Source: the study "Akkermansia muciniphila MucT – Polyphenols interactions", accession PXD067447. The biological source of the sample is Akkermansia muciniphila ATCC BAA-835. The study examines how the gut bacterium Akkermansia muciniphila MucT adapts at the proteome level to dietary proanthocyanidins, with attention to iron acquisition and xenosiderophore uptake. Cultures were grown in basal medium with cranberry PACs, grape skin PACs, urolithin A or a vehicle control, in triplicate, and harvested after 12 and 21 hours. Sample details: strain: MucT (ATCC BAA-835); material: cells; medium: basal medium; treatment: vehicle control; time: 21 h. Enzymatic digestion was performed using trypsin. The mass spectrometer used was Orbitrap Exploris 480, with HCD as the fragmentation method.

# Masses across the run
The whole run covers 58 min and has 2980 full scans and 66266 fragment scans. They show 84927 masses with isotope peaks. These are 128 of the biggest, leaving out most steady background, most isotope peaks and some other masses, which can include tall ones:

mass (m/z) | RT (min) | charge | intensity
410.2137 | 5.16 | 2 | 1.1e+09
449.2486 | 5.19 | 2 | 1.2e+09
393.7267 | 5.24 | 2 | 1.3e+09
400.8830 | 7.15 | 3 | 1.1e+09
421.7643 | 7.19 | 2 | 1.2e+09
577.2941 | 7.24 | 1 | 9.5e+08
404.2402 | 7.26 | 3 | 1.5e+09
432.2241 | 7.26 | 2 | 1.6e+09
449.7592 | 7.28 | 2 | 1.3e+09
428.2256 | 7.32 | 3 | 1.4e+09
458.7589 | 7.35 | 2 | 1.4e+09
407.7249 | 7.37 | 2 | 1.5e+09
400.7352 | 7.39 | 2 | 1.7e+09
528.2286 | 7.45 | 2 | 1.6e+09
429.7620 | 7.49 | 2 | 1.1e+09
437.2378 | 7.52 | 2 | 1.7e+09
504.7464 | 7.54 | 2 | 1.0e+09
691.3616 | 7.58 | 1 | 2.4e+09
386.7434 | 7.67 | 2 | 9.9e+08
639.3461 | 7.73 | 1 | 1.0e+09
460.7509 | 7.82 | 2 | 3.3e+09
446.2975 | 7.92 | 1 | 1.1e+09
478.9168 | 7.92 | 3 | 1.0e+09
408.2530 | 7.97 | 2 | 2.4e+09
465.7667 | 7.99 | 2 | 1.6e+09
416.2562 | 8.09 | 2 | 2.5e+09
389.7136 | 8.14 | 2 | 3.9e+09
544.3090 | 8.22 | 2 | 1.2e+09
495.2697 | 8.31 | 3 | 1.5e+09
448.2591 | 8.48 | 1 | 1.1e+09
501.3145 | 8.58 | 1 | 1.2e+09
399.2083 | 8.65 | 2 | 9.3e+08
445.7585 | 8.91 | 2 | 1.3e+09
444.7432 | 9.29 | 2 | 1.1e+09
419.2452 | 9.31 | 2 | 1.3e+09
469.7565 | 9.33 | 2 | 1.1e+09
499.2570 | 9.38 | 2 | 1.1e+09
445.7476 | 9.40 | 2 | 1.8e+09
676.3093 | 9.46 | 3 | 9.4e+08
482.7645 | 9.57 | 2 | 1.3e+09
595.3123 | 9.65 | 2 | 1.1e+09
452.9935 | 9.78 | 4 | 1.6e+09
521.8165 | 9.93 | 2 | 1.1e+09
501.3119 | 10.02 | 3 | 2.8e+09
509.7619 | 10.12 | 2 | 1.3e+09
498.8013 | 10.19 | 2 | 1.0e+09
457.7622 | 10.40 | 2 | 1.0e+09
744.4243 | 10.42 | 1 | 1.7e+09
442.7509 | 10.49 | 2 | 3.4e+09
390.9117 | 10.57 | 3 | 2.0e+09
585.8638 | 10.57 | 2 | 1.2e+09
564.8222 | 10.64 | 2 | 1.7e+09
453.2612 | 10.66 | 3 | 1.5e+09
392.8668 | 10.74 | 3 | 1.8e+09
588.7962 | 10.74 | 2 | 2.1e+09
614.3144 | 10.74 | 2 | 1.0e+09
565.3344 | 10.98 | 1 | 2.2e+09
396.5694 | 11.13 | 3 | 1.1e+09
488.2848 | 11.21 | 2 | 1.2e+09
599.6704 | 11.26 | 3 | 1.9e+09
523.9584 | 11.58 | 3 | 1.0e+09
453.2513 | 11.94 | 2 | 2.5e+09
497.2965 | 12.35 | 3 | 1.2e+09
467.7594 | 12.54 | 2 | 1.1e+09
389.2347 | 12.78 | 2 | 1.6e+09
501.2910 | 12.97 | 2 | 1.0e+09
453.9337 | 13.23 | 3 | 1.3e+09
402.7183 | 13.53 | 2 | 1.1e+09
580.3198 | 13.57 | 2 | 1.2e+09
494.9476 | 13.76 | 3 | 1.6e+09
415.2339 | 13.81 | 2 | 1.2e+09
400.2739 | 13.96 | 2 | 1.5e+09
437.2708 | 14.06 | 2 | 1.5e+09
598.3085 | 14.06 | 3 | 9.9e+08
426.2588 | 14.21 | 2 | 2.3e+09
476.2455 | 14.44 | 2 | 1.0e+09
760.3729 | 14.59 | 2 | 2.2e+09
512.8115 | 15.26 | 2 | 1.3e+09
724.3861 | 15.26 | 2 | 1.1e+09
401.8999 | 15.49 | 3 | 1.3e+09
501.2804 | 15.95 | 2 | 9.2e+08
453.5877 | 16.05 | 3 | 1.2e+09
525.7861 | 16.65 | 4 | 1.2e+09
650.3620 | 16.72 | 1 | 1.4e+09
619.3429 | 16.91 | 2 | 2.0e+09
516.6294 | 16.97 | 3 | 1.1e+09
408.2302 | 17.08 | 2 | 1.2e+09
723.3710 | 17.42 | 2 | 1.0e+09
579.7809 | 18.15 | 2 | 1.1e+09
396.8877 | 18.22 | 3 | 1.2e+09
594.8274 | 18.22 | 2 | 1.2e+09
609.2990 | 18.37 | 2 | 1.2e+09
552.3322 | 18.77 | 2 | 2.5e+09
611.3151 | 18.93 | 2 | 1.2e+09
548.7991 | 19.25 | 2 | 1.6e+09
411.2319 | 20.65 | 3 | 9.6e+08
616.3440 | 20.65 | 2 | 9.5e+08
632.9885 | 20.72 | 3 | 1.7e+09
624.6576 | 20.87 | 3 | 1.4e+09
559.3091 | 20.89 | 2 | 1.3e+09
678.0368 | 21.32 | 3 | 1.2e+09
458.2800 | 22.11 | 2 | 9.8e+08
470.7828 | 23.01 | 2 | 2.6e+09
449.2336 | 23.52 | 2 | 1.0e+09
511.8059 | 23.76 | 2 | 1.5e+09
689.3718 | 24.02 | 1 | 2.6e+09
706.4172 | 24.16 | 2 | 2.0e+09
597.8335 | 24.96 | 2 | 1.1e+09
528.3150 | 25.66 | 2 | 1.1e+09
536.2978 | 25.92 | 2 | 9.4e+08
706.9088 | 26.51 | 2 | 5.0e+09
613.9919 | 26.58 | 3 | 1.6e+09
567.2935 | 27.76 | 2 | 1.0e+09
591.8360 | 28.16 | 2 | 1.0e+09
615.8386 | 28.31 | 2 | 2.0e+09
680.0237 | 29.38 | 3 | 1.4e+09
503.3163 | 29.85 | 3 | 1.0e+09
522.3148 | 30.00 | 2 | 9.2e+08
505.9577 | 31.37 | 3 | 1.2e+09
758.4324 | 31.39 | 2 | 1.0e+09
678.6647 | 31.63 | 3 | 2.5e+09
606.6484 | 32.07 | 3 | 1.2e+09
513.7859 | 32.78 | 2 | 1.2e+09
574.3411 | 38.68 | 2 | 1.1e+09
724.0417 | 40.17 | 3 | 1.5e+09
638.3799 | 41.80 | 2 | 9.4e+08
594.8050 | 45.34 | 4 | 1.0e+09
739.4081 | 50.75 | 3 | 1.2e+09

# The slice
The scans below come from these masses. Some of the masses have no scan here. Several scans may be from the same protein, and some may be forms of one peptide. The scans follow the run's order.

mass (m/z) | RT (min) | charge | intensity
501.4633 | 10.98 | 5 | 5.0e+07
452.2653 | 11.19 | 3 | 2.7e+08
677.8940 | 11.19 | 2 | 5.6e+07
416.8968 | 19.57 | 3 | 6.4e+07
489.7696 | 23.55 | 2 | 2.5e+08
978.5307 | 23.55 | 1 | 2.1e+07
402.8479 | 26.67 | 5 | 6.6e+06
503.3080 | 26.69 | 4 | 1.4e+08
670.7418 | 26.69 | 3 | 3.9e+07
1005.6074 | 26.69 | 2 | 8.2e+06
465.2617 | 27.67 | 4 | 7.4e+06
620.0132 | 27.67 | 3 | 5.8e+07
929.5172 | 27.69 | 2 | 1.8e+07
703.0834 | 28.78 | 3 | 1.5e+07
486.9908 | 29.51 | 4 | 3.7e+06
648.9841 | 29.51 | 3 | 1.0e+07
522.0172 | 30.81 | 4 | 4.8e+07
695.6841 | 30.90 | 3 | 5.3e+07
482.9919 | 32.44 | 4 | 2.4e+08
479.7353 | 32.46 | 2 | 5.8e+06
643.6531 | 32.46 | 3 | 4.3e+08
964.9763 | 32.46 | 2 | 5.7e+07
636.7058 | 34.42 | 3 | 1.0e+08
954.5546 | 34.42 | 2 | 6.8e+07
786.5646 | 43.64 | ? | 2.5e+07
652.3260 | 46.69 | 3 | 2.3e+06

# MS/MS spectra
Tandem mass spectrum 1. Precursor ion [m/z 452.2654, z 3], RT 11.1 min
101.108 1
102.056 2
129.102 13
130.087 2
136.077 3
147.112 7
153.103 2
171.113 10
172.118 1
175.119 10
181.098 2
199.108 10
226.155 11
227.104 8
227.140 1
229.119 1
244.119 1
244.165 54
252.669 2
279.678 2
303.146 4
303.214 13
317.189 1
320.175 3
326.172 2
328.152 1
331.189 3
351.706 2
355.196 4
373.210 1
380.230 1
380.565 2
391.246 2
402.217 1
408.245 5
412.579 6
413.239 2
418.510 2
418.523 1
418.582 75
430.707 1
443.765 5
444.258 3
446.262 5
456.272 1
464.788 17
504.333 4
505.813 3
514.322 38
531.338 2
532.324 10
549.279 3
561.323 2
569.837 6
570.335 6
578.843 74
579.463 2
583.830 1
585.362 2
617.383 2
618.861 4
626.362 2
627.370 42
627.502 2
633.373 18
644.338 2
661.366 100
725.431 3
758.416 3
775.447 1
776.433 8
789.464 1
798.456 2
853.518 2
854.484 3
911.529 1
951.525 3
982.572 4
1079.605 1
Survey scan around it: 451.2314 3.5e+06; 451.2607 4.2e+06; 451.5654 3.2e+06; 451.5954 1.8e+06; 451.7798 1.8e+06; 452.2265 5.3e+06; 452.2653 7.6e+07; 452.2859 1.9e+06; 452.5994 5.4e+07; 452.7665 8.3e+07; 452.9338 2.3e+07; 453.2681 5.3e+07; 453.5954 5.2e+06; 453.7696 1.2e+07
Call: TPEVIIRNEKR
Estimated probability: 99%
Protein: DNA-directed RNA polymerase subunit beta' (rpoC, B2UQY1)
Fragment ions: y1 at 175.12; y2 at 303.21; y5²⁺ at 351.71; y6²⁺ at 408.25; y7²⁺ at 464.79; y8²⁺ at 514.32; y9²⁺ at 578.84; y10²⁺ at 627.37; y10³⁺ at 418.58; b2 at 199.11; b3 at 328.15; y6-NH3 at 798.46; y7-NH3²⁺ at 456.27; y8-NH3²⁺ at 505.81; y9-H2O²⁺ at 569.84; y9-NH3²⁺ at 570.34; y10-NH3²⁺ at 618.86; b2-H2O at 181.10; a2 at 171.11; prec-H2O³⁺ at 446.26; int PEV at 326.17; Imm-K at 101.11; Imm-E at 102.06; a2 iso1 at 172.12
Likely co-fragmented peptide: YRVIEPK, 2+, precursor 452.77. Ions: y1 at 147.11; y2 at 244.17; y3 at 373.21; b4 at 532.32; y5 at 585.36; b5 at 661.37; b6 at 758.42

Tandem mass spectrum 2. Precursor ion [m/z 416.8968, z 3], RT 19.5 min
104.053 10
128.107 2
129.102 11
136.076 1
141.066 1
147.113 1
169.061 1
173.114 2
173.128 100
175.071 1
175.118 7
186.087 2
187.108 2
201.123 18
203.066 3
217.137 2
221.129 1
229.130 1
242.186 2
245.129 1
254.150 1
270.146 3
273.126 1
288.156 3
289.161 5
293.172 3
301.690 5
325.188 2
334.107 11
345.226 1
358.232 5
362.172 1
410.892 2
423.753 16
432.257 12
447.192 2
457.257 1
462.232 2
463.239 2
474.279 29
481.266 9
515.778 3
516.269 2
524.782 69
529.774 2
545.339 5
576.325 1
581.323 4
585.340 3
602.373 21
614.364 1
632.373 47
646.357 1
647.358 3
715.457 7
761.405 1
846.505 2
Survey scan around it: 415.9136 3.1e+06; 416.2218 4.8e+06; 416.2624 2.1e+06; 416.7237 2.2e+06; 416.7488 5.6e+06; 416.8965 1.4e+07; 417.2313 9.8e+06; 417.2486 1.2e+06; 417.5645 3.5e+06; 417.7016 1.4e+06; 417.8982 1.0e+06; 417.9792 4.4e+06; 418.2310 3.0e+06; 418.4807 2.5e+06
Call: SLSDMLKGKGGR
Estimated probability: 99%
Protein: DNA-directed RNA polymerase subunit beta' (rpoC, B2UQY1)
Fragment ions: y1 at 175.12; y3 at 289.16; y5 at 474.28; y6 at 602.37; y6²⁺ at 301.69; y7 at 715.46; y7²⁺ at 358.23; y8 at 846.51; y8²⁺ at 423.75; y9²⁺ at 481.27; y10²⁺ at 524.78; y11²⁺ at 581.32; b2 at 201.12; b3 at 288.16; y5-NH3 at 457.26; y5-NH3²⁺ at 229.13; y10-H2O²⁺ at 515.78; y10-NH3²⁺ at 516.27; b3-H2O at 270.15; a2 at 173.13; prec-H2O³⁺ at 410.89; int SD-CO at 175.07; int SD at 203.07; int ML-CO at 217.14; int LK at 242.19; int ML at 245.13; int SDM at 334.11; int LSDM at 447.19; Imm-M at 104.05
Likely co-fragmented peptide: SISISVAR, 2+, precursor 416.75. Ions: y3 at 345.23; y4 at 432.26; y5 at 545.34; y6 at 632.37

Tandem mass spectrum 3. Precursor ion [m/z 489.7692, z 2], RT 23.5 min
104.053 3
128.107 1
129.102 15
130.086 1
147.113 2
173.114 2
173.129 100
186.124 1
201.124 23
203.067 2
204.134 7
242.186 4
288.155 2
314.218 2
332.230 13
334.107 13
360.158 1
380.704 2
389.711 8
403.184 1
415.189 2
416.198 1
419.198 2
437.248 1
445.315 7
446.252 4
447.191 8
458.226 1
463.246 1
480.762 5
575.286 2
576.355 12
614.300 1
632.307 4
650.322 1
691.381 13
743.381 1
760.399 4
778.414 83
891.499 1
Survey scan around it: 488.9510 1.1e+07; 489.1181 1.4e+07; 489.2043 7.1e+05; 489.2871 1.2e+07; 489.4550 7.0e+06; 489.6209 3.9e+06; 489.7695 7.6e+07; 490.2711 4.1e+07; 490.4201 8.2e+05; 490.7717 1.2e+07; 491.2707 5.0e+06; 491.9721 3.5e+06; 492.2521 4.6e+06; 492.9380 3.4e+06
Relative to scan 2, this peptide measures about 270.14 Da lighter. Shared peaks include scan 2's b2 and b3. Moved by the same mass, divided by the ion's charge: scan 2's y5 to 204.13 (y2 here), y6 to 332.23 (y3 here), y7 to 445.32 (y4 here), y8 to 576.36 (y5 here), y10²⁺ to 389.71 (y7²⁺ here).
Call: SLSDMLKGK
Estimated probability: 99%
Protein: DNA-directed RNA polymerase subunit beta' (rpoC, B2UQY1)
Fragment ions: y1 at 147.11; y2 at 204.13; y3 at 332.23; y4 at 445.32; y5 at 576.36; y6 at 691.38; y7 at 778.41; y7²⁺ at 389.71; y8 at 891.50; y8²⁺ at 446.25; b2 at 201.12; b3 at 288.16; b4 at 403.18; y1-H2O at 129.10; y1-NH3 at 130.09; y2-H2O at 186.12; y3-H2O at 314.22; y7-H2O at 760.40; y7-H2O²⁺ at 380.70; y8-H2O²⁺ at 437.25; a2 at 173.13; prec-H2O²⁺ at 480.76; int SD at 203.07; int LK at 242.19; int SDM at 334.11; int DML at 360.16; int LSDM at 447.19; Imm-M at 104.05

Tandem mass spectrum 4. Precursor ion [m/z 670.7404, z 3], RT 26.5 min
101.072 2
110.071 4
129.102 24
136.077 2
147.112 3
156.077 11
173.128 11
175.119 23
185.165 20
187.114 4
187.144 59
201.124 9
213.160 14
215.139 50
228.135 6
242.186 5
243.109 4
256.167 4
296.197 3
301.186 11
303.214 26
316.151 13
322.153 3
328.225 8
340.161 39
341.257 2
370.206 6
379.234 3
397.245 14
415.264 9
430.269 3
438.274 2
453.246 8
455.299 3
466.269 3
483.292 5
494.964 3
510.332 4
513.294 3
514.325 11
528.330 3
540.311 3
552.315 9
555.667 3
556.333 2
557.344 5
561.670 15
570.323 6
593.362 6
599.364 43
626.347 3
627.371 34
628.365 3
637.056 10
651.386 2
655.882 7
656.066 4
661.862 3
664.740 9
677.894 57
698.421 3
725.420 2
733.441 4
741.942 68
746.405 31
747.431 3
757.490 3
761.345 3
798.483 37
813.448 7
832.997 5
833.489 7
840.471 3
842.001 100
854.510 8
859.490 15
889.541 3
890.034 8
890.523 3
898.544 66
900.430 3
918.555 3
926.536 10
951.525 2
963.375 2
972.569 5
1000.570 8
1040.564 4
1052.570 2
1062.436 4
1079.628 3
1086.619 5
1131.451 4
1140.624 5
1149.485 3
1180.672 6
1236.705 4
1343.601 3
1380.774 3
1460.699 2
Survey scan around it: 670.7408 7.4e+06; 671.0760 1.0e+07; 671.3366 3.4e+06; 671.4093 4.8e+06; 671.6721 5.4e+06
Compared with scan 1, the neutral mass is about 655.42 Da heavier. The peaks in common include scan 1's y1, y2, y8²⁺ and y10²⁺. Moved by the same mass, divided by the ion's charge: that scan's y10³⁺ to 637.06 (y16³⁺ here).
Call: TLLSLKTPEVIIRNEKR
Estimated probability: 99%
Protein: DNA-directed RNA polymerase subunit beta' (rpoC, B2UQY1)
Fragment ions: y1 at 175.12; y2 at 303.21; y8²⁺ at 514.33; y10²⁺ at 627.37; y11²⁺ at 677.89; y12²⁺ at 741.94; y13²⁺ at 798.48; y14²⁺ at 842.00; y14³⁺ at 561.67; y15²⁺ at 898.54; y15³⁺ at 599.36; y16³⁺ at 637.06; b2 at 215.14; b3 at 328.23; b7 at 757.49; b15²⁺ at 854.51; b16²⁺ at 918.56; y10-NH3 at 1236.71; y14-H2O²⁺ at 833.00; y14-NH3²⁺ at 833.49; y15-H2O²⁺ at 889.54; y15-NH3²⁺ at 890.03; b4-H2O at 397.25; b5-H2O at 510.33; b9-H2O²⁺ at 483.29; a2 at 187.14; prec-H2O³⁺ at 664.74; int LS-CO at 173.13; int LS at 201.12; int LK at 242.19; int SLKT at 430.27
Likely co-fragmented peptide: VIVSMKEADGEDSVVIPSH, 3+, precursor 671.34. Ions: y1 at 156.08; b2 at 213.16; y2 at 243.11; y3 at 340.16; y4 at 453.25; y5 at 552.32; y6 at 651.39; b14 at 1460.70

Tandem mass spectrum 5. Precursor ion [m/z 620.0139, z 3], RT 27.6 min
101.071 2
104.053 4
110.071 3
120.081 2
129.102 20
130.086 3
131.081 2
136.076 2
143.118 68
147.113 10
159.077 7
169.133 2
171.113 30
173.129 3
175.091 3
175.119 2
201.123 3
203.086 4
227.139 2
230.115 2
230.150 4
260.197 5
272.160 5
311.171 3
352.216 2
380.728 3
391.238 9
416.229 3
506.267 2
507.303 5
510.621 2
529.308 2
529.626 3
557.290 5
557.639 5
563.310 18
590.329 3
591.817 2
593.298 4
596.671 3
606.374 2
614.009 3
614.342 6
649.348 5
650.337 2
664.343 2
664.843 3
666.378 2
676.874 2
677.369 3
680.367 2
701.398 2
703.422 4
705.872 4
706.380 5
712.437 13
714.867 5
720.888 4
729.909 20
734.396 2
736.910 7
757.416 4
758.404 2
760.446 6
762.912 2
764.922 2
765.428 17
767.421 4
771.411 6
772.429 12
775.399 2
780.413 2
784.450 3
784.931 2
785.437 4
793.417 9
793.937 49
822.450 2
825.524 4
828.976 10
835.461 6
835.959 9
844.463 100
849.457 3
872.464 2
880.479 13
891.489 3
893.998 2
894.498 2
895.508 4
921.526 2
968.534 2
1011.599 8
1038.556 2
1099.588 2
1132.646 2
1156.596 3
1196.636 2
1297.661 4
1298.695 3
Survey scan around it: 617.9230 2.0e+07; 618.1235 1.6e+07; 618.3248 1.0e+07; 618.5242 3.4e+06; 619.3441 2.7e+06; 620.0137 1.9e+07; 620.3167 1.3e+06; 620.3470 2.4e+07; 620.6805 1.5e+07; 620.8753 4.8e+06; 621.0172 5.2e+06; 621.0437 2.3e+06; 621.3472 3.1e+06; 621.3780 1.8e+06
Call: AVTGAGNRPLKSLSDMLK
Estimated probability: 99%
Protein: DNA-directed RNA polymerase subunit beta' (rpoC, B2UQY1)
Fragment ions: y1 at 147.11; y2 at 260.20; y3 at 391.24; y4 at 506.27; y5 at 593.30; y6 at 706.38; y7 at 793.42; y12²⁺ at 701.40; y13²⁺ at 729.91; y14²⁺ at 765.43; y15²⁺ at 793.94; y15³⁺ at 529.63; y16²⁺ at 844.46; y16³⁺ at 563.31; y17²⁺ at 894.00; b2 at 171.11; b3 at 272.16; b15²⁺ at 734.40; y1-H2O at 129.10; y1-NH3 at 130.09; y7-H2O at 775.40; y15-H2O²⁺ at 784.93; y16-H2O²⁺ at 835.46; b4-H2O at 311.17; a2 at 143.12; prec-H2O³⁺ at 614.01; prec-NH3³⁺ at 614.34; int TG-CO at 131.08; int TG at 159.08; int VT-CO at 173.13; int VT at 201.12; int TGA at 230.12; Imm-M at 104.05; y16-H2O²⁺ iso1 at 835.96; y17²⁺ iso1 at 894.50

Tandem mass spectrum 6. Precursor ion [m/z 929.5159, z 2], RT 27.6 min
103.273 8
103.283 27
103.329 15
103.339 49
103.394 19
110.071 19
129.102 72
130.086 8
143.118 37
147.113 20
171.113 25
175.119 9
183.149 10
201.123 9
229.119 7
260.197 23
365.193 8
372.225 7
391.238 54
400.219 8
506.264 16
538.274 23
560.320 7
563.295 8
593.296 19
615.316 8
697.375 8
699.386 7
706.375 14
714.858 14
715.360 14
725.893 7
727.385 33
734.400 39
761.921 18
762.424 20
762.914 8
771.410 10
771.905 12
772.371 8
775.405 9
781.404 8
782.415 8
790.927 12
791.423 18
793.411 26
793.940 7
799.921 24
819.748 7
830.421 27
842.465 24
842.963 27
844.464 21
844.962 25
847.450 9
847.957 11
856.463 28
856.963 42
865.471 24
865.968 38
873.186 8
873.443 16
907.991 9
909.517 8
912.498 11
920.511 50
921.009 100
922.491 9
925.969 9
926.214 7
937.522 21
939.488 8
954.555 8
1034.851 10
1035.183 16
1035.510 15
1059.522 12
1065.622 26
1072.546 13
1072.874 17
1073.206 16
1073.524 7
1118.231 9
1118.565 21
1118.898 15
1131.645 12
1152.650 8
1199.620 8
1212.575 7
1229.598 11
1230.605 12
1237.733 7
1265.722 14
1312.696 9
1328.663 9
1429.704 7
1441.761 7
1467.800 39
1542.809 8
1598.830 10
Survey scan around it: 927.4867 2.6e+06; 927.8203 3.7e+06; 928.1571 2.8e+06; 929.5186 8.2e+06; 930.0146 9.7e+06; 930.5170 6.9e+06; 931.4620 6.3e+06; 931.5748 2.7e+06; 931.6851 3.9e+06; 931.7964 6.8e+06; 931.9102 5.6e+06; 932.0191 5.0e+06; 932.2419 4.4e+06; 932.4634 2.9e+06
Same neutral mass as scan 5, in a different charge state and at about the same time. Recurring here: that scan's y2, y3, y4, y5, y6, y7, y15²⁺ and y16²⁺.
Call: AVTGAGNRPLKSLSDMLK
Estimated probability: 99%
Protein: DNA-directed RNA polymerase subunit beta' (rpoC, B2UQY1)
Fragment ions: y1 at 147.11; y2 at 260.20; y3 at 391.24; y4 at 506.26; y5 at 593.30; y6 at 706.38; y7 at 793.41; y10 at 1131.65; y15²⁺ at 793.94; y16²⁺ at 844.46; b2 at 171.11; b5 at 400.22; b8 at 727.39; b10 at 937.52; b11 at 1065.62; b12 at 1152.65; b13 at 1265.72; b15 at 1467.80; b15²⁺ at 734.40; b16 at 1598.83; b16²⁺ at 799.92; b17²⁺ at 856.46; y1-H2O at 129.10; y1-NH3 at 130.09; y7-H2O at 775.41; b15-NH3²⁺ at 725.89; b17-H2O²⁺ at 847.45; b17-NH3²⁺ at 847.96; a2 at 143.12; a5 at 372.23; a8 at 699.39; a13 at 1237.73; prec-H2O²⁺ at 920.51; prec-NH3²⁺ at 921.01; int VT at 201.12; y16²⁺ iso1 at 844.96; b17²⁺ iso1 at 856.96

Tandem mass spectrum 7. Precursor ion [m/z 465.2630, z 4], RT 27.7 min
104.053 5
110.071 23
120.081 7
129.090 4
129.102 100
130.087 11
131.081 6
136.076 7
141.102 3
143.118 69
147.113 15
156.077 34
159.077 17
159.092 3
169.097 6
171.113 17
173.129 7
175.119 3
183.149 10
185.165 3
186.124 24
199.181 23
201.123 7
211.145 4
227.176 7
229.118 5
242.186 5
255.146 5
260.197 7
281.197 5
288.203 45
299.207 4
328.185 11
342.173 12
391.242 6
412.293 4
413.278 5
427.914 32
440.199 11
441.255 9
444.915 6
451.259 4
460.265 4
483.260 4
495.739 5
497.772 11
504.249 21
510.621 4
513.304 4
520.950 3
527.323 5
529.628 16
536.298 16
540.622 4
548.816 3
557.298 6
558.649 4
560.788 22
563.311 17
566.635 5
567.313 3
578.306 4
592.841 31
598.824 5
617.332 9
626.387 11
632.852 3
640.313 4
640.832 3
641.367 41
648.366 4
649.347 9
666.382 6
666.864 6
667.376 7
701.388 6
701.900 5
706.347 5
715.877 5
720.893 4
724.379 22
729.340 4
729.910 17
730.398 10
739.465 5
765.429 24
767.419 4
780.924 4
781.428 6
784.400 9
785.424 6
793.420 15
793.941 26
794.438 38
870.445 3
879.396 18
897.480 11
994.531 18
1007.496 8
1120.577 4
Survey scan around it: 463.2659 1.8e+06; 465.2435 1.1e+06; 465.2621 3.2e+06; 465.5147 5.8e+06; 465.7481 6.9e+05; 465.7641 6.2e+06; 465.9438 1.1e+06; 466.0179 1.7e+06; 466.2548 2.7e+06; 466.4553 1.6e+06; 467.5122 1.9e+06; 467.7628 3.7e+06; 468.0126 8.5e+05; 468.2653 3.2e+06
Same neutral mass as scan 5, in a different charge state and at about the same time. The peaks in common include scan 5's y2, y3, y7, y13²⁺, y14²⁺, y15²⁺, y15³⁺ and y16³⁺.
Call: AVTGAGNRPLKSLSDMLK
Estimated probability: 99%
Protein: DNA-directed RNA polymerase subunit beta' (rpoC, B2UQY1)
Fragment ions: y1 at 147.11; y2 at 260.20; y3 at 391.24; y7 at 793.42; y13²⁺ at 729.91; y14²⁺ at 765.43; y14³⁺ at 510.62; y15²⁺ at 793.94; y15³⁺ at 529.63; y16³⁺ at 563.31; b2 at 171.11; y1-H2O at 129.10; y1-NH3 at 130.09; y2-H2O at 242.19; y15-NH3²⁺ at 785.42; b10-H2O²⁺ at 460.27; a2 at 143.12; int PLKSLS at 626.39; Imm-M at 104.05; y15²⁺ iso1 at 794.44

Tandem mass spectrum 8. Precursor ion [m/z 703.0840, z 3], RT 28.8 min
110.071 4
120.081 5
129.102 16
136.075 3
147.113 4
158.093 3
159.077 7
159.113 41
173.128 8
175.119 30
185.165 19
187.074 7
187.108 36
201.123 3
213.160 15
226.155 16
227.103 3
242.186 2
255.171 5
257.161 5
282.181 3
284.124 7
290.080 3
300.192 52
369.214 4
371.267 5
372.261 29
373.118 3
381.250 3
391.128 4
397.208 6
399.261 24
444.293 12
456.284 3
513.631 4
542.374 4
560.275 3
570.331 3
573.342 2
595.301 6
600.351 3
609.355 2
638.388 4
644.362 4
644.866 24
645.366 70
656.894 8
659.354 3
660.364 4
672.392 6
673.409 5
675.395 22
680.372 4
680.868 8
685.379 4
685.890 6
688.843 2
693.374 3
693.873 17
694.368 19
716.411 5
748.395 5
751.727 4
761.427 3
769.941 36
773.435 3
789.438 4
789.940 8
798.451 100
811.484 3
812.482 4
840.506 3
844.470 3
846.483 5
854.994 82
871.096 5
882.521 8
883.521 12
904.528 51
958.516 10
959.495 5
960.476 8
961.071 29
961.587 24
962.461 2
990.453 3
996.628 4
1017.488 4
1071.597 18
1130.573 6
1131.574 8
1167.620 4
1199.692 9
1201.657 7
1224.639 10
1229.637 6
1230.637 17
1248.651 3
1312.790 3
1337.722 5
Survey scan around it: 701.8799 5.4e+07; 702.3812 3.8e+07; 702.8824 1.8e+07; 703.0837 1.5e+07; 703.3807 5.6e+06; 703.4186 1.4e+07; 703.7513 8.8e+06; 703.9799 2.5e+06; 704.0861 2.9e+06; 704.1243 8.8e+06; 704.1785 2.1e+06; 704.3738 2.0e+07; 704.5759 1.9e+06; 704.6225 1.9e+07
Call: SVIVIGPELKLNQC[Propionamide]GLPKK
Estimated probability: 70%
Competing matches: none of these, probability 30%
Protein: DNA-directed RNA polymerase subunit beta' (rpoC, B2UQY1), if the peptide is right
Fragment ions: y1 at 147.11; y3 at 372.26; y6 at 716.41; y7 at 844.47; y8 at 958.52; y9 at 1071.60; y10 at 1199.69; y10²⁺ at 600.35; y11 at 1312.79; y11²⁺ at 656.89; y13²⁺ at 769.94; y14²⁺ at 798.45; y15²⁺ at 854.99; y16²⁺ at 904.53; y17²⁺ at 961.07; b2 at 187.11; b3 at 300.19; b4 at 399.26; y1-H2O at 129.10; y13-NH3²⁺ at 761.43; y14-NH3²⁺ at 789.94; y15-NH3²⁺ at 846.48; b3-H2O at 282.18; b4-H2O at 381.25; a2 at 159.11; a4 at 371.27; int VI-CO at 185.17; int VI at 213.16; int PK at 226.16; int PE at 227.10; int LK at 242.19; int GPE at 284.12; int IGPE at 397.21

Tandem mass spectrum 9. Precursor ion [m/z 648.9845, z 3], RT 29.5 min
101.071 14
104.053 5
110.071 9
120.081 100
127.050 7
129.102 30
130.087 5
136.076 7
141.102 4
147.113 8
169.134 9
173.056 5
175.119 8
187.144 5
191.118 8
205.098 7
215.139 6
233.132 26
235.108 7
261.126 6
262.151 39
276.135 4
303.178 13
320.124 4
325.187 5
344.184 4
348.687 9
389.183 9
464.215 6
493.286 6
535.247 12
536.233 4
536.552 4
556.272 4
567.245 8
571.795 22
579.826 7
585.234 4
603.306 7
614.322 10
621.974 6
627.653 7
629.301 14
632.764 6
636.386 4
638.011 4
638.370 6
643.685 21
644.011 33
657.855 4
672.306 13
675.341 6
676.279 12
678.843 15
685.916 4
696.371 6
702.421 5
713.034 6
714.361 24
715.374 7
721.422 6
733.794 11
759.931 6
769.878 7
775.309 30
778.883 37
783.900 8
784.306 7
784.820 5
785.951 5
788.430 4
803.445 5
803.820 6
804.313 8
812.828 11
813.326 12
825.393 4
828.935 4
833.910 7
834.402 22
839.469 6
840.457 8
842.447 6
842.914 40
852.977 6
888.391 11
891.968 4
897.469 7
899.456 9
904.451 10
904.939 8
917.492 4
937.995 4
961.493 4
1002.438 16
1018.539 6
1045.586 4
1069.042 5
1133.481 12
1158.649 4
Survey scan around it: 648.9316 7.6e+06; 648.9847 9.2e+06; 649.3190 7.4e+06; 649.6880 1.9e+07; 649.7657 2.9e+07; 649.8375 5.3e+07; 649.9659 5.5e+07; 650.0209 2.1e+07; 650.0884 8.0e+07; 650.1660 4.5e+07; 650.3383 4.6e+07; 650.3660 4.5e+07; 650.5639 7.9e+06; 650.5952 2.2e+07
Call: M[Oxidation]LQEAVDALFDNGRHGR
Estimated probability: 99%
Protein: DNA-directed RNA polymerase subunit beta' (rpoC, B2UQY1)
Fragment ions: y1 at 175.12; y6 at 696.37; y6²⁺ at 348.69; y10²⁺ at 571.80; y12²⁺ at 678.84; y13²⁺ at 714.36; y14²⁺ at 778.88; y15²⁺ at 842.91; y16²⁺ at 899.46; b2 at 261.13; b3 at 389.18; y14-H2O²⁺ at 769.88; y15-H2O²⁺ at 833.91; y15-NH3²⁺ at 834.40; b3-CH4SO at 325.19; a2 at 233.13; prec-CH4SO³⁺ at 627.65; Imm-Q at 101.07; Imm-M at 104.05; Imm-H at 110.07; Imm-F at 120.08

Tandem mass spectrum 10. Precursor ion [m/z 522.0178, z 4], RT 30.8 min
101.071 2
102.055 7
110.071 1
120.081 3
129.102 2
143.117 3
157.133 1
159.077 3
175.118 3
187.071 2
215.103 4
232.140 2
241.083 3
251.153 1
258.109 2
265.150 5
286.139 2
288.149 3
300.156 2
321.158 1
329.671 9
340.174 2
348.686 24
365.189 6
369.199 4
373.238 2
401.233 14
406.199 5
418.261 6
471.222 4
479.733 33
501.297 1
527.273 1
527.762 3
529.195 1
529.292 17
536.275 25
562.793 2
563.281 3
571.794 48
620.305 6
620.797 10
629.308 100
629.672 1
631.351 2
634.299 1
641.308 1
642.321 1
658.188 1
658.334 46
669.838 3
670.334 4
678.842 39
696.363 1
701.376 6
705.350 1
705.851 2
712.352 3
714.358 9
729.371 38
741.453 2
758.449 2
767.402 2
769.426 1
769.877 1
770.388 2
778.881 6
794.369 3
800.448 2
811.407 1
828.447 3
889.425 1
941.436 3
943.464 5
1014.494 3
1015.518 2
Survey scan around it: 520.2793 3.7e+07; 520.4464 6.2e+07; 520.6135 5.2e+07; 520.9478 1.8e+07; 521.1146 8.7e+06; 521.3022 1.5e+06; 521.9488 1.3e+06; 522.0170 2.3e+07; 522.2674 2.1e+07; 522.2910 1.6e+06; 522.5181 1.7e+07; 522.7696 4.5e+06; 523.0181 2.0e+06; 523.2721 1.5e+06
Relative to scan 9, the neutral mass is about 140.11 Da heavier. Shared peaks include that scan's y1, y6, y6²⁺, y10²⁺, y12²⁺, y13²⁺ and y14²⁺. Shifted by that mass: scan 9's b2 to 401.23 (b3 here), b3 to 529.29 (b4 here).
Call: RMLQEAVDALFDNGRHGR
Estimated probability: 99%
Protein: DNA-directed RNA polymerase subunit beta' (rpoC, B2UQY1)
Fragment ions: y1 at 175.12; y2 at 232.14; y3 at 369.20; y6 at 696.36; y6²⁺ at 348.69; y7²⁺ at 406.20; y8²⁺ at 479.73; y9²⁺ at 536.28; y10²⁺ at 571.79; y11²⁺ at 629.31; y12²⁺ at 678.84; y13²⁺ at 714.36; y14²⁺ at 778.88; b2 at 288.15; b3 at 401.23; b4 at 529.29; b4²⁺ at 265.15; b5 at 658.33; b5²⁺ at 329.67; b6 at 729.37; b6²⁺ at 365.19; b8 at 943.46; b9 at 1014.49; y6-NH3²⁺ at 340.17; y7-NH3 at 794.37; y8-NH3 at 941.44; y8-NH3²⁺ at 471.22; y9-H2O²⁺ at 527.27; y9-NH3²⁺ at 527.76; y10-H2O²⁺ at 562.79; y10-NH3²⁺ at 563.28; y11-H2O²⁺ at 620.31; y11-NH3²⁺ at 620.80; y12-H2O²⁺ at 669.84; y12-NH3²⁺ at 670.33; y13-H2O²⁺ at 705.35; y13-NH3²⁺ at 705.85; y14-H2O²⁺ at 769.88; b5-NH3 at 641.31; b5-NH3²⁺ at 321.16; a3 at 373.24; a4 at 501.30; a6 at 701.38; int DA-CO at 159.08; int DA at 187.07; int VD at 215.10; int QE at 258.11; int AVD at 286.14; int EAV at 300.16; Imm-Q at 101.07; Imm-E at 102.06; Imm-H at 110.07; Imm-F at 120.08

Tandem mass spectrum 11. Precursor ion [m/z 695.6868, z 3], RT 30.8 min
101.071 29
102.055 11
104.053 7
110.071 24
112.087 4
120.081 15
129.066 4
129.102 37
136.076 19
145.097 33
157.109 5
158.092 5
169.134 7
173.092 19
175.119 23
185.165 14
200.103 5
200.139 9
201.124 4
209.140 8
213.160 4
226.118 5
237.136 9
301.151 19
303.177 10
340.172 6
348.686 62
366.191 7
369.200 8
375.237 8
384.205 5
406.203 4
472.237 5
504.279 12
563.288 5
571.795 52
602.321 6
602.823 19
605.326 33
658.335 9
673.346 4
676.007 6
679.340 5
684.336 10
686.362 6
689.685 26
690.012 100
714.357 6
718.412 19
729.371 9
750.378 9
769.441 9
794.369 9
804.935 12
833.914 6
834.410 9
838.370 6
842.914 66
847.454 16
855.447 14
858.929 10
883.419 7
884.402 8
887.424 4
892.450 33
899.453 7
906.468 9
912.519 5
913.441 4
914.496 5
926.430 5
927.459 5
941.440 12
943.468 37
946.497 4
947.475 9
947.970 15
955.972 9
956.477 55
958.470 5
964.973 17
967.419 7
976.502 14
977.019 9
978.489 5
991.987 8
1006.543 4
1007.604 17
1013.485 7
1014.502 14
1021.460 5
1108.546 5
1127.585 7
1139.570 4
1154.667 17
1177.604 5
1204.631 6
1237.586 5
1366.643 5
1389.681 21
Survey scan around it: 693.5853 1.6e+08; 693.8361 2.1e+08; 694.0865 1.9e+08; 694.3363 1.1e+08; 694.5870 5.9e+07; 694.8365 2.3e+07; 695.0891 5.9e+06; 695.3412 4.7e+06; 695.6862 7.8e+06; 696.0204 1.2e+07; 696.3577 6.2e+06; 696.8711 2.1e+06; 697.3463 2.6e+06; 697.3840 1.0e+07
The same neutral mass as scan 10, at another charge and at about the same time. Recurring here: scan 10's b8, b9, y1, y3, y6²⁺, y7²⁺, y10²⁺ and y13²⁺.
Call: RMLQEAVDALFDNGRHGR
Estimated probability: 99%
Protein: DNA-directed RNA polymerase subunit beta' (rpoC, B2UQY1)
Fragment ions: y1 at 175.12; y3 at 369.20; y6²⁺ at 348.69; y7²⁺ at 406.20; y8 at 958.47; y10²⁺ at 571.80; y13²⁺ at 714.36; y15²⁺ at 842.91; y16²⁺ at 899.45; y17²⁺ at 964.97; b5 at 658.34; b6 at 729.37; b8 at 943.47; b8²⁺ at 472.24; b9 at 1014.50; b10 at 1127.59; b12 at 1389.68; b15²⁺ at 858.93; b16²⁺ at 927.46; b17²⁺ at 955.97; y1-H2O at 157.11; y1-NH3 at 158.09; y6-NH3 at 679.34; y6-NH3²⁺ at 340.17; y7-NH3 at 794.37; y8-NH3 at 941.44; y15-H2O²⁺ at 833.91; b3-NH3 at 384.21; prec-H2O³⁺ at 689.69; prec-NH3³⁺ at 690.01; Imm-Q at 101.07; Imm-E at 102.06; Imm-M at 104.05; Imm-H at 110.07; Imm-R-NH3 at 112.09; Imm-F at 120.08; y15-H2O²⁺ iso1 at 834.41
Likely co-fragmented peptide: TAQVPREYYEELTETVR, 3+, precursor 695.35. Ions: b2 at 173.09; b3 at 301.15; y3 at 375.24; y4 at 504.28; y5 at 605.33; y6 at 718.41; y7 at 847.45; y8 at 976.50; b9 at 1108.55; b10 at 1237.59

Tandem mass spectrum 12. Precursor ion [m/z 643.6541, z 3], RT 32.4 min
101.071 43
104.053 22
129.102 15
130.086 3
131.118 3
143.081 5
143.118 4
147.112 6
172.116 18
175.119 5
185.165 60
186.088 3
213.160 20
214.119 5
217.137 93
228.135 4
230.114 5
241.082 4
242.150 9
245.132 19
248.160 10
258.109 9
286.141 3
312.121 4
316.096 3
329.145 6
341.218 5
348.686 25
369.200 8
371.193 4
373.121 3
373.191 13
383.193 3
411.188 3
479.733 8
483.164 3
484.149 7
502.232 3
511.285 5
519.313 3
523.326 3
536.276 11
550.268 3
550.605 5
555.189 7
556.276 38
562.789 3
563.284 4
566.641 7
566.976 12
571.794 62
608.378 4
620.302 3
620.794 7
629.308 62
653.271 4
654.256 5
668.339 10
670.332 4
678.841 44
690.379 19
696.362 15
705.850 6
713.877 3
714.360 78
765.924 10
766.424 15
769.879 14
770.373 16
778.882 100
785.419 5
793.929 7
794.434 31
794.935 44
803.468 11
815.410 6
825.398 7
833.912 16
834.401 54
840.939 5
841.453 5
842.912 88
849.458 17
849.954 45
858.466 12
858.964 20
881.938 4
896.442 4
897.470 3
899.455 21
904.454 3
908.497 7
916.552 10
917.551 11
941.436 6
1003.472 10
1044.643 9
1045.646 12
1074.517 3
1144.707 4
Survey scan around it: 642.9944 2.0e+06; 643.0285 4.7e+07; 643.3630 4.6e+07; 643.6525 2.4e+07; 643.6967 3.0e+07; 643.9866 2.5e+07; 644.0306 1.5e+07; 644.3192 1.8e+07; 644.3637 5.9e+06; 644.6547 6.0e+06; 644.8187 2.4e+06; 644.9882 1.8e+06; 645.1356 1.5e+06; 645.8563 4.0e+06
Compared with scan 9, the neutral mass is about 15.99 Da lighter. Recurring here: that scan's y6, y6²⁺, y10²⁺, y12²⁺, y13²⁺, y14²⁺, y15²⁺ and y16²⁺. Shifted by that mass: scan 9's b2 to 245.13, b3 to 373.19.
Call: MLQEAVDALFDNGRHGR
Estimated probability: 99%
Protein: DNA-directed RNA polymerase subunit beta' (rpoC, B2UQY1)
Fragment ions: y1 at 175.12; y3 at 369.20; y6 at 696.36; y6²⁺ at 348.69; y8²⁺ at 479.73; y9²⁺ at 536.28; y10²⁺ at 571.79; y11²⁺ at 629.31; y12²⁺ at 678.84; y13²⁺ at 714.36; y14²⁺ at 778.88; y15²⁺ at 842.91; y16²⁺ at 899.46; b2 at 245.13; b3 at 373.19; b4 at 502.23; y8-NH3 at 941.44; y10-H2O²⁺ at 562.79; y10-NH3²⁺ at 563.28; y11-H2O²⁺ at 620.30; y11-NH3²⁺ at 620.79; y12-NH3²⁺ at 670.33; y13-NH3²⁺ at 705.85; y14-H2O²⁺ at 769.88; y14-NH3²⁺ at 770.37; y15-H2O²⁺ at 833.91; y15-NH3²⁺ at 834.40; a2 at 217.14; int QE-CO at 230.11; int LQ at 242.15; int QE at 258.11; int AVD at 286.14; int QEA at 329.15; int LQE at 371.19; Imm-Q at 101.07; Imm-M at 104.05
Likely co-fragmented peptide: LVQGPCDAVKLLGNGTLTK, 3+, precursor 643.03. Ions: y1 at 147.11; b2 at 213.16; y2 at 248.16; b3 at 341.22; y5 at 519.31; y7 at 690.38; y9 at 916.55; y10 at 1044.64

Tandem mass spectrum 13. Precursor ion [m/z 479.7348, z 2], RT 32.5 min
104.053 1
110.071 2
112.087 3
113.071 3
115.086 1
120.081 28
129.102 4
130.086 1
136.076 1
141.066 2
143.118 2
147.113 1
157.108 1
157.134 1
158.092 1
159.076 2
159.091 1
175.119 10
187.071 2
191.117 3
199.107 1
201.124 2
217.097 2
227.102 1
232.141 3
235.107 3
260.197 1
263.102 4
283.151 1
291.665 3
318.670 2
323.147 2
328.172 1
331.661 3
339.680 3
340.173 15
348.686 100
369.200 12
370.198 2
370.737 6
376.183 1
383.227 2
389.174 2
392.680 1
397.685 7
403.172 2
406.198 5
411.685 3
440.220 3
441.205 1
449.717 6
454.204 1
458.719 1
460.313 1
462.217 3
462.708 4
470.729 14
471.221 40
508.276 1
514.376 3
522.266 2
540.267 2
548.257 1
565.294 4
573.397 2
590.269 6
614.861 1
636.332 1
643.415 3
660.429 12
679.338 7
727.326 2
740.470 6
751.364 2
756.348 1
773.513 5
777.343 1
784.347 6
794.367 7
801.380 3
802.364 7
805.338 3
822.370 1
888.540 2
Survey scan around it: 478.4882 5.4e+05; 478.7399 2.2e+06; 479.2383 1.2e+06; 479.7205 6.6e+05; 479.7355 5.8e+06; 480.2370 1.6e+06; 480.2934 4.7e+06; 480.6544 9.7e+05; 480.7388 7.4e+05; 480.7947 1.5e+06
Against scan 12, this peptide measures about 970.49 Da lighter. The two peak together, so the shorter may have broken off the longer in the ion source. Shared peaks include scan 12's y1, y3 and y6²⁺.
Call: FDNGRHGR
Estimated probability: 99%
Protein: DNA-directed RNA polymerase subunit beta' (rpoC, B2UQY1)
Fragment ions: y1 at 175.12; y2 at 232.14; y3 at 369.20; y5²⁺ at 291.67; y6²⁺ at 348.69; y7²⁺ at 406.20; b2 at 263.10; b5 at 590.27; b6 at 727.33; b7 at 784.35; b7²⁺ at 392.68; y1-H2O at 157.11; y1-NH3 at 158.09; y4-NH3 at 508.28; y5-NH3 at 565.29; y5-NH3²⁺ at 283.15; y6-NH3 at 679.34; y6-NH3²⁺ at 340.17; y7-NH3 at 794.37; y7-NH3²⁺ at 397.69; a2 at 235.11; prec-H2O²⁺ at 470.73; prec-NH3²⁺ at 471.22; int NGR at 328.17; Imm-H at 110.07; Imm-R-NH3 at 112.09; Imm-F at 120.08

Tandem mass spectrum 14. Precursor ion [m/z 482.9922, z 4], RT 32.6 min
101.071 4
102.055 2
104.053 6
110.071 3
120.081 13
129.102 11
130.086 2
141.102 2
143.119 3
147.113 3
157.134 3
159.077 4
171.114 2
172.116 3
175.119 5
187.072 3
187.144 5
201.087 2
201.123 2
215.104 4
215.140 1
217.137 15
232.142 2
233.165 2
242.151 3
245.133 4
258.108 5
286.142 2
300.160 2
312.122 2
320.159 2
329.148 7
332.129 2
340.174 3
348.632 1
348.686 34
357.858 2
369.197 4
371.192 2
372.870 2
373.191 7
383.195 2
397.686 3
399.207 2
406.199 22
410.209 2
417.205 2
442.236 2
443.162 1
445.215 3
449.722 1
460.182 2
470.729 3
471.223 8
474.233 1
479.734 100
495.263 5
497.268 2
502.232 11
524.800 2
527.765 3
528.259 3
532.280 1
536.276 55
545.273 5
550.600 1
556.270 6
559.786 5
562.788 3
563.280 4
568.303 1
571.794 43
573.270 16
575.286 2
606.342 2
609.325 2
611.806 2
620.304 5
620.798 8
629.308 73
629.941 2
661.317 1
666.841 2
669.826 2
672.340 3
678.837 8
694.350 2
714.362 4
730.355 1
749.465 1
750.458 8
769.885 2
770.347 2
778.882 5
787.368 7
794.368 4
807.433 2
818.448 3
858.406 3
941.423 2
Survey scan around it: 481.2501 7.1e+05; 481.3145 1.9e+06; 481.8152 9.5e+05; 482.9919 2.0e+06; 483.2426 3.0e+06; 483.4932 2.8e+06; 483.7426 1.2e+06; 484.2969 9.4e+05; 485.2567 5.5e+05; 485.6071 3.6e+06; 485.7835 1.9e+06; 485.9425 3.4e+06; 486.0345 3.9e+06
Same neutral mass as scan 12, at another charge and at about the same time. The peaks in common include that scan's y6²⁺, y8²⁺, y9²⁺, y10²⁺, y11²⁺, y12²⁺, y13²⁺ and y14²⁺.
Call: MLQEAVDALFDNGRHGR
Estimated probability: 99%
Protein: DNA-directed RNA polymerase subunit beta' (rpoC, B2UQY1)
Fragment ions: y1 at 175.12; y2 at 232.14; y3 at 369.20; y6²⁺ at 348.69; y7²⁺ at 406.20; y8²⁺ at 479.73; y8³⁺ at 320.16; y9²⁺ at 536.28; y9³⁺ at 357.86; y10²⁺ at 571.79; y11²⁺ at 629.31; y12²⁺ at 678.84; y13²⁺ at 714.36; y14²⁺ at 778.88; b2 at 245.13; b3 at 373.19; b4 at 502.23; b5 at 573.27; b6 at 672.34; b7 at 787.37; b8 at 858.41; y6-NH3²⁺ at 340.17; y7-NH3 at 794.37; y7-NH3²⁺ at 397.69; y8-NH3 at 941.42; y8-H2O²⁺ at 470.73; y8-NH3²⁺ at 471.22; y9-NH3²⁺ at 527.77; y10-H2O²⁺ at 562.79; y10-NH3²⁺ at 563.28; y11-H2O²⁺ at 620.30; y11-NH3²⁺ at 620.80; y14-H2O²⁺ at 769.89; b7-NH3 at 770.35; a2 at 217.14; a5 at 545.27; int AV-CO at 143.12; int DA-CO at 159.08; int AV at 171.11; int DA at 187.07; int EA at 201.09; int VD at 215.10; int LQ at 242.15; int QE at 258.11; int AVD at 286.14; int QEA at 329.15; int LQE at 371.19; Imm-Q at 101.07; Imm-E at 102.06; Imm-M at 104.05; Imm-H at 110.07; Imm-F at 120.08

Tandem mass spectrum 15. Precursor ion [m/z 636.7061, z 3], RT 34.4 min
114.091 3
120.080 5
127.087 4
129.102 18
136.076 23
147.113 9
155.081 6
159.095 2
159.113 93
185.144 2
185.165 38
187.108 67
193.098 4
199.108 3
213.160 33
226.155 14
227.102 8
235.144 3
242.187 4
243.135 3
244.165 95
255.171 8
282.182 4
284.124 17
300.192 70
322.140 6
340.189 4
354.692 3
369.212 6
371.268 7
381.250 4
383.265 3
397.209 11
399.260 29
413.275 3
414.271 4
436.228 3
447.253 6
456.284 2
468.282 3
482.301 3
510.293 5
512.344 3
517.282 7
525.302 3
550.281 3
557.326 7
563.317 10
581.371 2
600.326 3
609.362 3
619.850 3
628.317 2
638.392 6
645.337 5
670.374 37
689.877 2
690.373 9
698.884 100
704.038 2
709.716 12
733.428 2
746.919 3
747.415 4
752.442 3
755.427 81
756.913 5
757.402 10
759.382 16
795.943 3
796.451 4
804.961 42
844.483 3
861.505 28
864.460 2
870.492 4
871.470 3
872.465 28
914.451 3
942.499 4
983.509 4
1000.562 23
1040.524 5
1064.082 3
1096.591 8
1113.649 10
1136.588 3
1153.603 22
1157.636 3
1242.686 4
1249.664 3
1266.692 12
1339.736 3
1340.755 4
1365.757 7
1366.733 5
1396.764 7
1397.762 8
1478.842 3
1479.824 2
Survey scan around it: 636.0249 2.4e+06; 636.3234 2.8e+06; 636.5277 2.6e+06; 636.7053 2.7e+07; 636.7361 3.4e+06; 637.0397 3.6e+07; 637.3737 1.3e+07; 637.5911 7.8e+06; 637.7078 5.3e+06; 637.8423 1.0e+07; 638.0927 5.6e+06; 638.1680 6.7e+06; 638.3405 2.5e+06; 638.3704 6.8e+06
Call: SVIVIGPELKLNQCGLPK
Estimated probability: 99%
Protein: DNA-directed RNA polymerase subunit beta' (rpoC, B2UQY1)
Fragment ions: y1 at 147.11; y2 at 244.17; y4 at 414.27; y5 at 517.28; y6 at 645.34; y7 at 759.38; y8 at 872.47; y9 at 1000.56; y10 at 1113.65; y10²⁺ at 557.33; y11 at 1242.69; y12 at 1339.74; y12²⁺ at 670.37; y13 at 1396.76; y13²⁺ at 698.88; y14²⁺ at 755.43; y15²⁺ at 804.96; y16²⁺ at 861.51; b2 at 187.11; b3 at 300.19; b4 at 399.26; b5 at 512.34; y1-H2O at 129.10; y2-H2O at 226.16; y6-NH3 at 628.32; y13-H2O²⁺ at 689.88; y13-NH3²⁺ at 690.37; y14-NH3²⁺ at 746.92; y15-NH3²⁺ at 796.45; b3-H2O at 282.18; b4-H2O at 381.25; a2 at 159.11; a4 at 371.27; int GP-CO at 127.09; int GP at 155.08; int VI-CO at 185.17; int PE-CO at 199.11; int VI at 213.16; int PE at 227.10; int LK at 242.19; int EL at 243.14; int GPE at 284.12; int PEL at 340.19; int IVIG at 383.27; int IGPE at 397.21; int PELK at 468.28; y14-NH3²⁺ iso1 at 747.42; y13 iso1 at 1397.76

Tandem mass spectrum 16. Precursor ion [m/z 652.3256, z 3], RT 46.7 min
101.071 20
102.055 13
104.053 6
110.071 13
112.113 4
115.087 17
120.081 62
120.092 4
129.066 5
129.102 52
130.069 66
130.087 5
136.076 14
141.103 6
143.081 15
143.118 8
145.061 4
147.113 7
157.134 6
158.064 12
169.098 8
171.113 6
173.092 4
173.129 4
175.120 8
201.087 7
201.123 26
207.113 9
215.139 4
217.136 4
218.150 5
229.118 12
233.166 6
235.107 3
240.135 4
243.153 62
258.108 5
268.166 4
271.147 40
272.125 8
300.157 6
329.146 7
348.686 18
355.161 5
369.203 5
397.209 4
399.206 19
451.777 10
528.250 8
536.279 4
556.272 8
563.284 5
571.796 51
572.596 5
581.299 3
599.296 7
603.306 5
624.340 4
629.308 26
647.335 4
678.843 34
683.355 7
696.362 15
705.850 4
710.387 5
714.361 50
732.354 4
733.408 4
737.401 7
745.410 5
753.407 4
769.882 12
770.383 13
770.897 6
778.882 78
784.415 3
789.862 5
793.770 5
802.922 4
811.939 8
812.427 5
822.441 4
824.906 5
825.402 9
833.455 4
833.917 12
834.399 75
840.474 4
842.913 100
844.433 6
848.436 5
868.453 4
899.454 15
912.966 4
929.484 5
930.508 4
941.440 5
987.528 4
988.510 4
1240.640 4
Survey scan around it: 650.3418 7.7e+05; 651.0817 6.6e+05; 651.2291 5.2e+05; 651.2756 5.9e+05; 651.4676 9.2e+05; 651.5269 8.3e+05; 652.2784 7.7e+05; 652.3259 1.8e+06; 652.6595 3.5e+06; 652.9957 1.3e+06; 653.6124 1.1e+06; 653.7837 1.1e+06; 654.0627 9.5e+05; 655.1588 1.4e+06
Against scan 12, this peptide measures about 26.01 Da heavier. Recurring here: scan 12's y9²⁺, y10²⁺, y11²⁺, y12²⁺, y13²⁺, y14²⁺, y15²⁺ and y16²⁺. Moved by the same mass: scan 12's b2 to 271.15, b3 to 399.21, b4 to 528.25.
Call: [Delta:H(2)C(2)]-MLQEAVDALFDNGRHGR
Estimated probability: 90%
Protein: DNA-directed RNA polymerase subunit beta' (rpoC, B2UQY1)
Fragment ions: y1 at 175.12; y3 at 369.20; y6 at 696.36; y6²⁺ at 348.69; y9²⁺ at 536.28; y10²⁺ at 571.80; y11²⁺ at 629.31; y12²⁺ at 678.84; y13²⁺ at 714.36; y14²⁺ at 778.88; y15²⁺ at 842.91; y16²⁺ at 899.45; b1 at 158.06; b2 at 271.15; b3 at 399.21; b4 at 528.25; y8-NH3 at 941.44; y10-NH3²⁺ at 563.28; y13-NH3²⁺ at 705.85; y14-H2O²⁺ at 769.88; y15-NH3²⁺ at 834.40; a1 at 130.07; a2 at 243.15; int AV-CO at 143.12; int AV at 171.11; int EA-CO at 173.09; int EA at 201.09; int QE at 258.11; int EAV at 300.16; int QEA at 329.15; Imm-Q at 101.07; Imm-E at 102.06; Imm-M at 104.05; Imm-H at 110.07; Imm-F at 120.08; y14-H2O²⁺ iso1 at 770.38

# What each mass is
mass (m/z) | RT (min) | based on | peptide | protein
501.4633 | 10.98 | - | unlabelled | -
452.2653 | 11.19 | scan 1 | TPEVIIRNEKR | rpoC
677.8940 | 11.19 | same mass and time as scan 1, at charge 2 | TPEVIIRNEKR | rpoC
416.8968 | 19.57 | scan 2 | SLSDMLKGKGGR | rpoC
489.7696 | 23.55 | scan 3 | SLSDMLKGK | rpoC
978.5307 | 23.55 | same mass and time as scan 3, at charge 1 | SLSDMLKGK | rpoC
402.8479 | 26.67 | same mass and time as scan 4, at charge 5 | TLLSLKTPEVIIRNEKR | rpoC
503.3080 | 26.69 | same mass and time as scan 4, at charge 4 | TLLSLKTPEVIIRNEKR | rpoC
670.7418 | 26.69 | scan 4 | TLLSLKTPEVIIRNEKR | rpoC
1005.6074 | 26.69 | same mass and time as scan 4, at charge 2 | TLLSLKTPEVIIRNEKR | rpoC
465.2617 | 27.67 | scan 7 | AVTGAGNRPLKSLSDMLK | rpoC
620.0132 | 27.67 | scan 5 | AVTGAGNRPLKSLSDMLK | rpoC
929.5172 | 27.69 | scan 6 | AVTGAGNRPLKSLSDMLK | rpoC
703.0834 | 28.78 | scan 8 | SVIVIGPELKLNQC[Propionamide]GLPKK (uncertain) | rpoC, if the peptide is right
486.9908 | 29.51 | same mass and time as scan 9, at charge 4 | M[Oxidation]LQEAVDALFDNGRHGR | rpoC
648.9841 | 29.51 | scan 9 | M[Oxidation]LQEAVDALFDNGRHGR | rpoC
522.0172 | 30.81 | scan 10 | RMLQEAVDALFDNGRHGR | rpoC
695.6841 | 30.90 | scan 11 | RMLQEAVDALFDNGRHGR | rpoC
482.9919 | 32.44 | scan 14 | MLQEAVDALFDNGRHGR | rpoC
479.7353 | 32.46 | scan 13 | FDNGRHGR | rpoC
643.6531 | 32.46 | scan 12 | MLQEAVDALFDNGRHGR | rpoC
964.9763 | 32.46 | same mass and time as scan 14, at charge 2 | MLQEAVDALFDNGRHGR | rpoC
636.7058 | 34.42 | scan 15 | SVIVIGPELKLNQCGLPK | rpoC
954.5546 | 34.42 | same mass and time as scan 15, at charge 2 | SVIVIGPELKLNQCGLPK | rpoC
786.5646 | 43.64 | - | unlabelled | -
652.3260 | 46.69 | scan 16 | [Delta:H(2)C(2)]-MLQEAVDALFDNGRHGR | rpoC

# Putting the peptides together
- Scans 1, 2, 3, 4, 5, 6, 7, 9, 10, 11, 12, 13, 14, 15 and 16: 9 peptides of DNA-directed RNA polymerase subunit beta' (rpoC, B2UQY1). These scans cover residues 285-341 and 357-374 of its 1398 residues. Scan 8 may belong here too.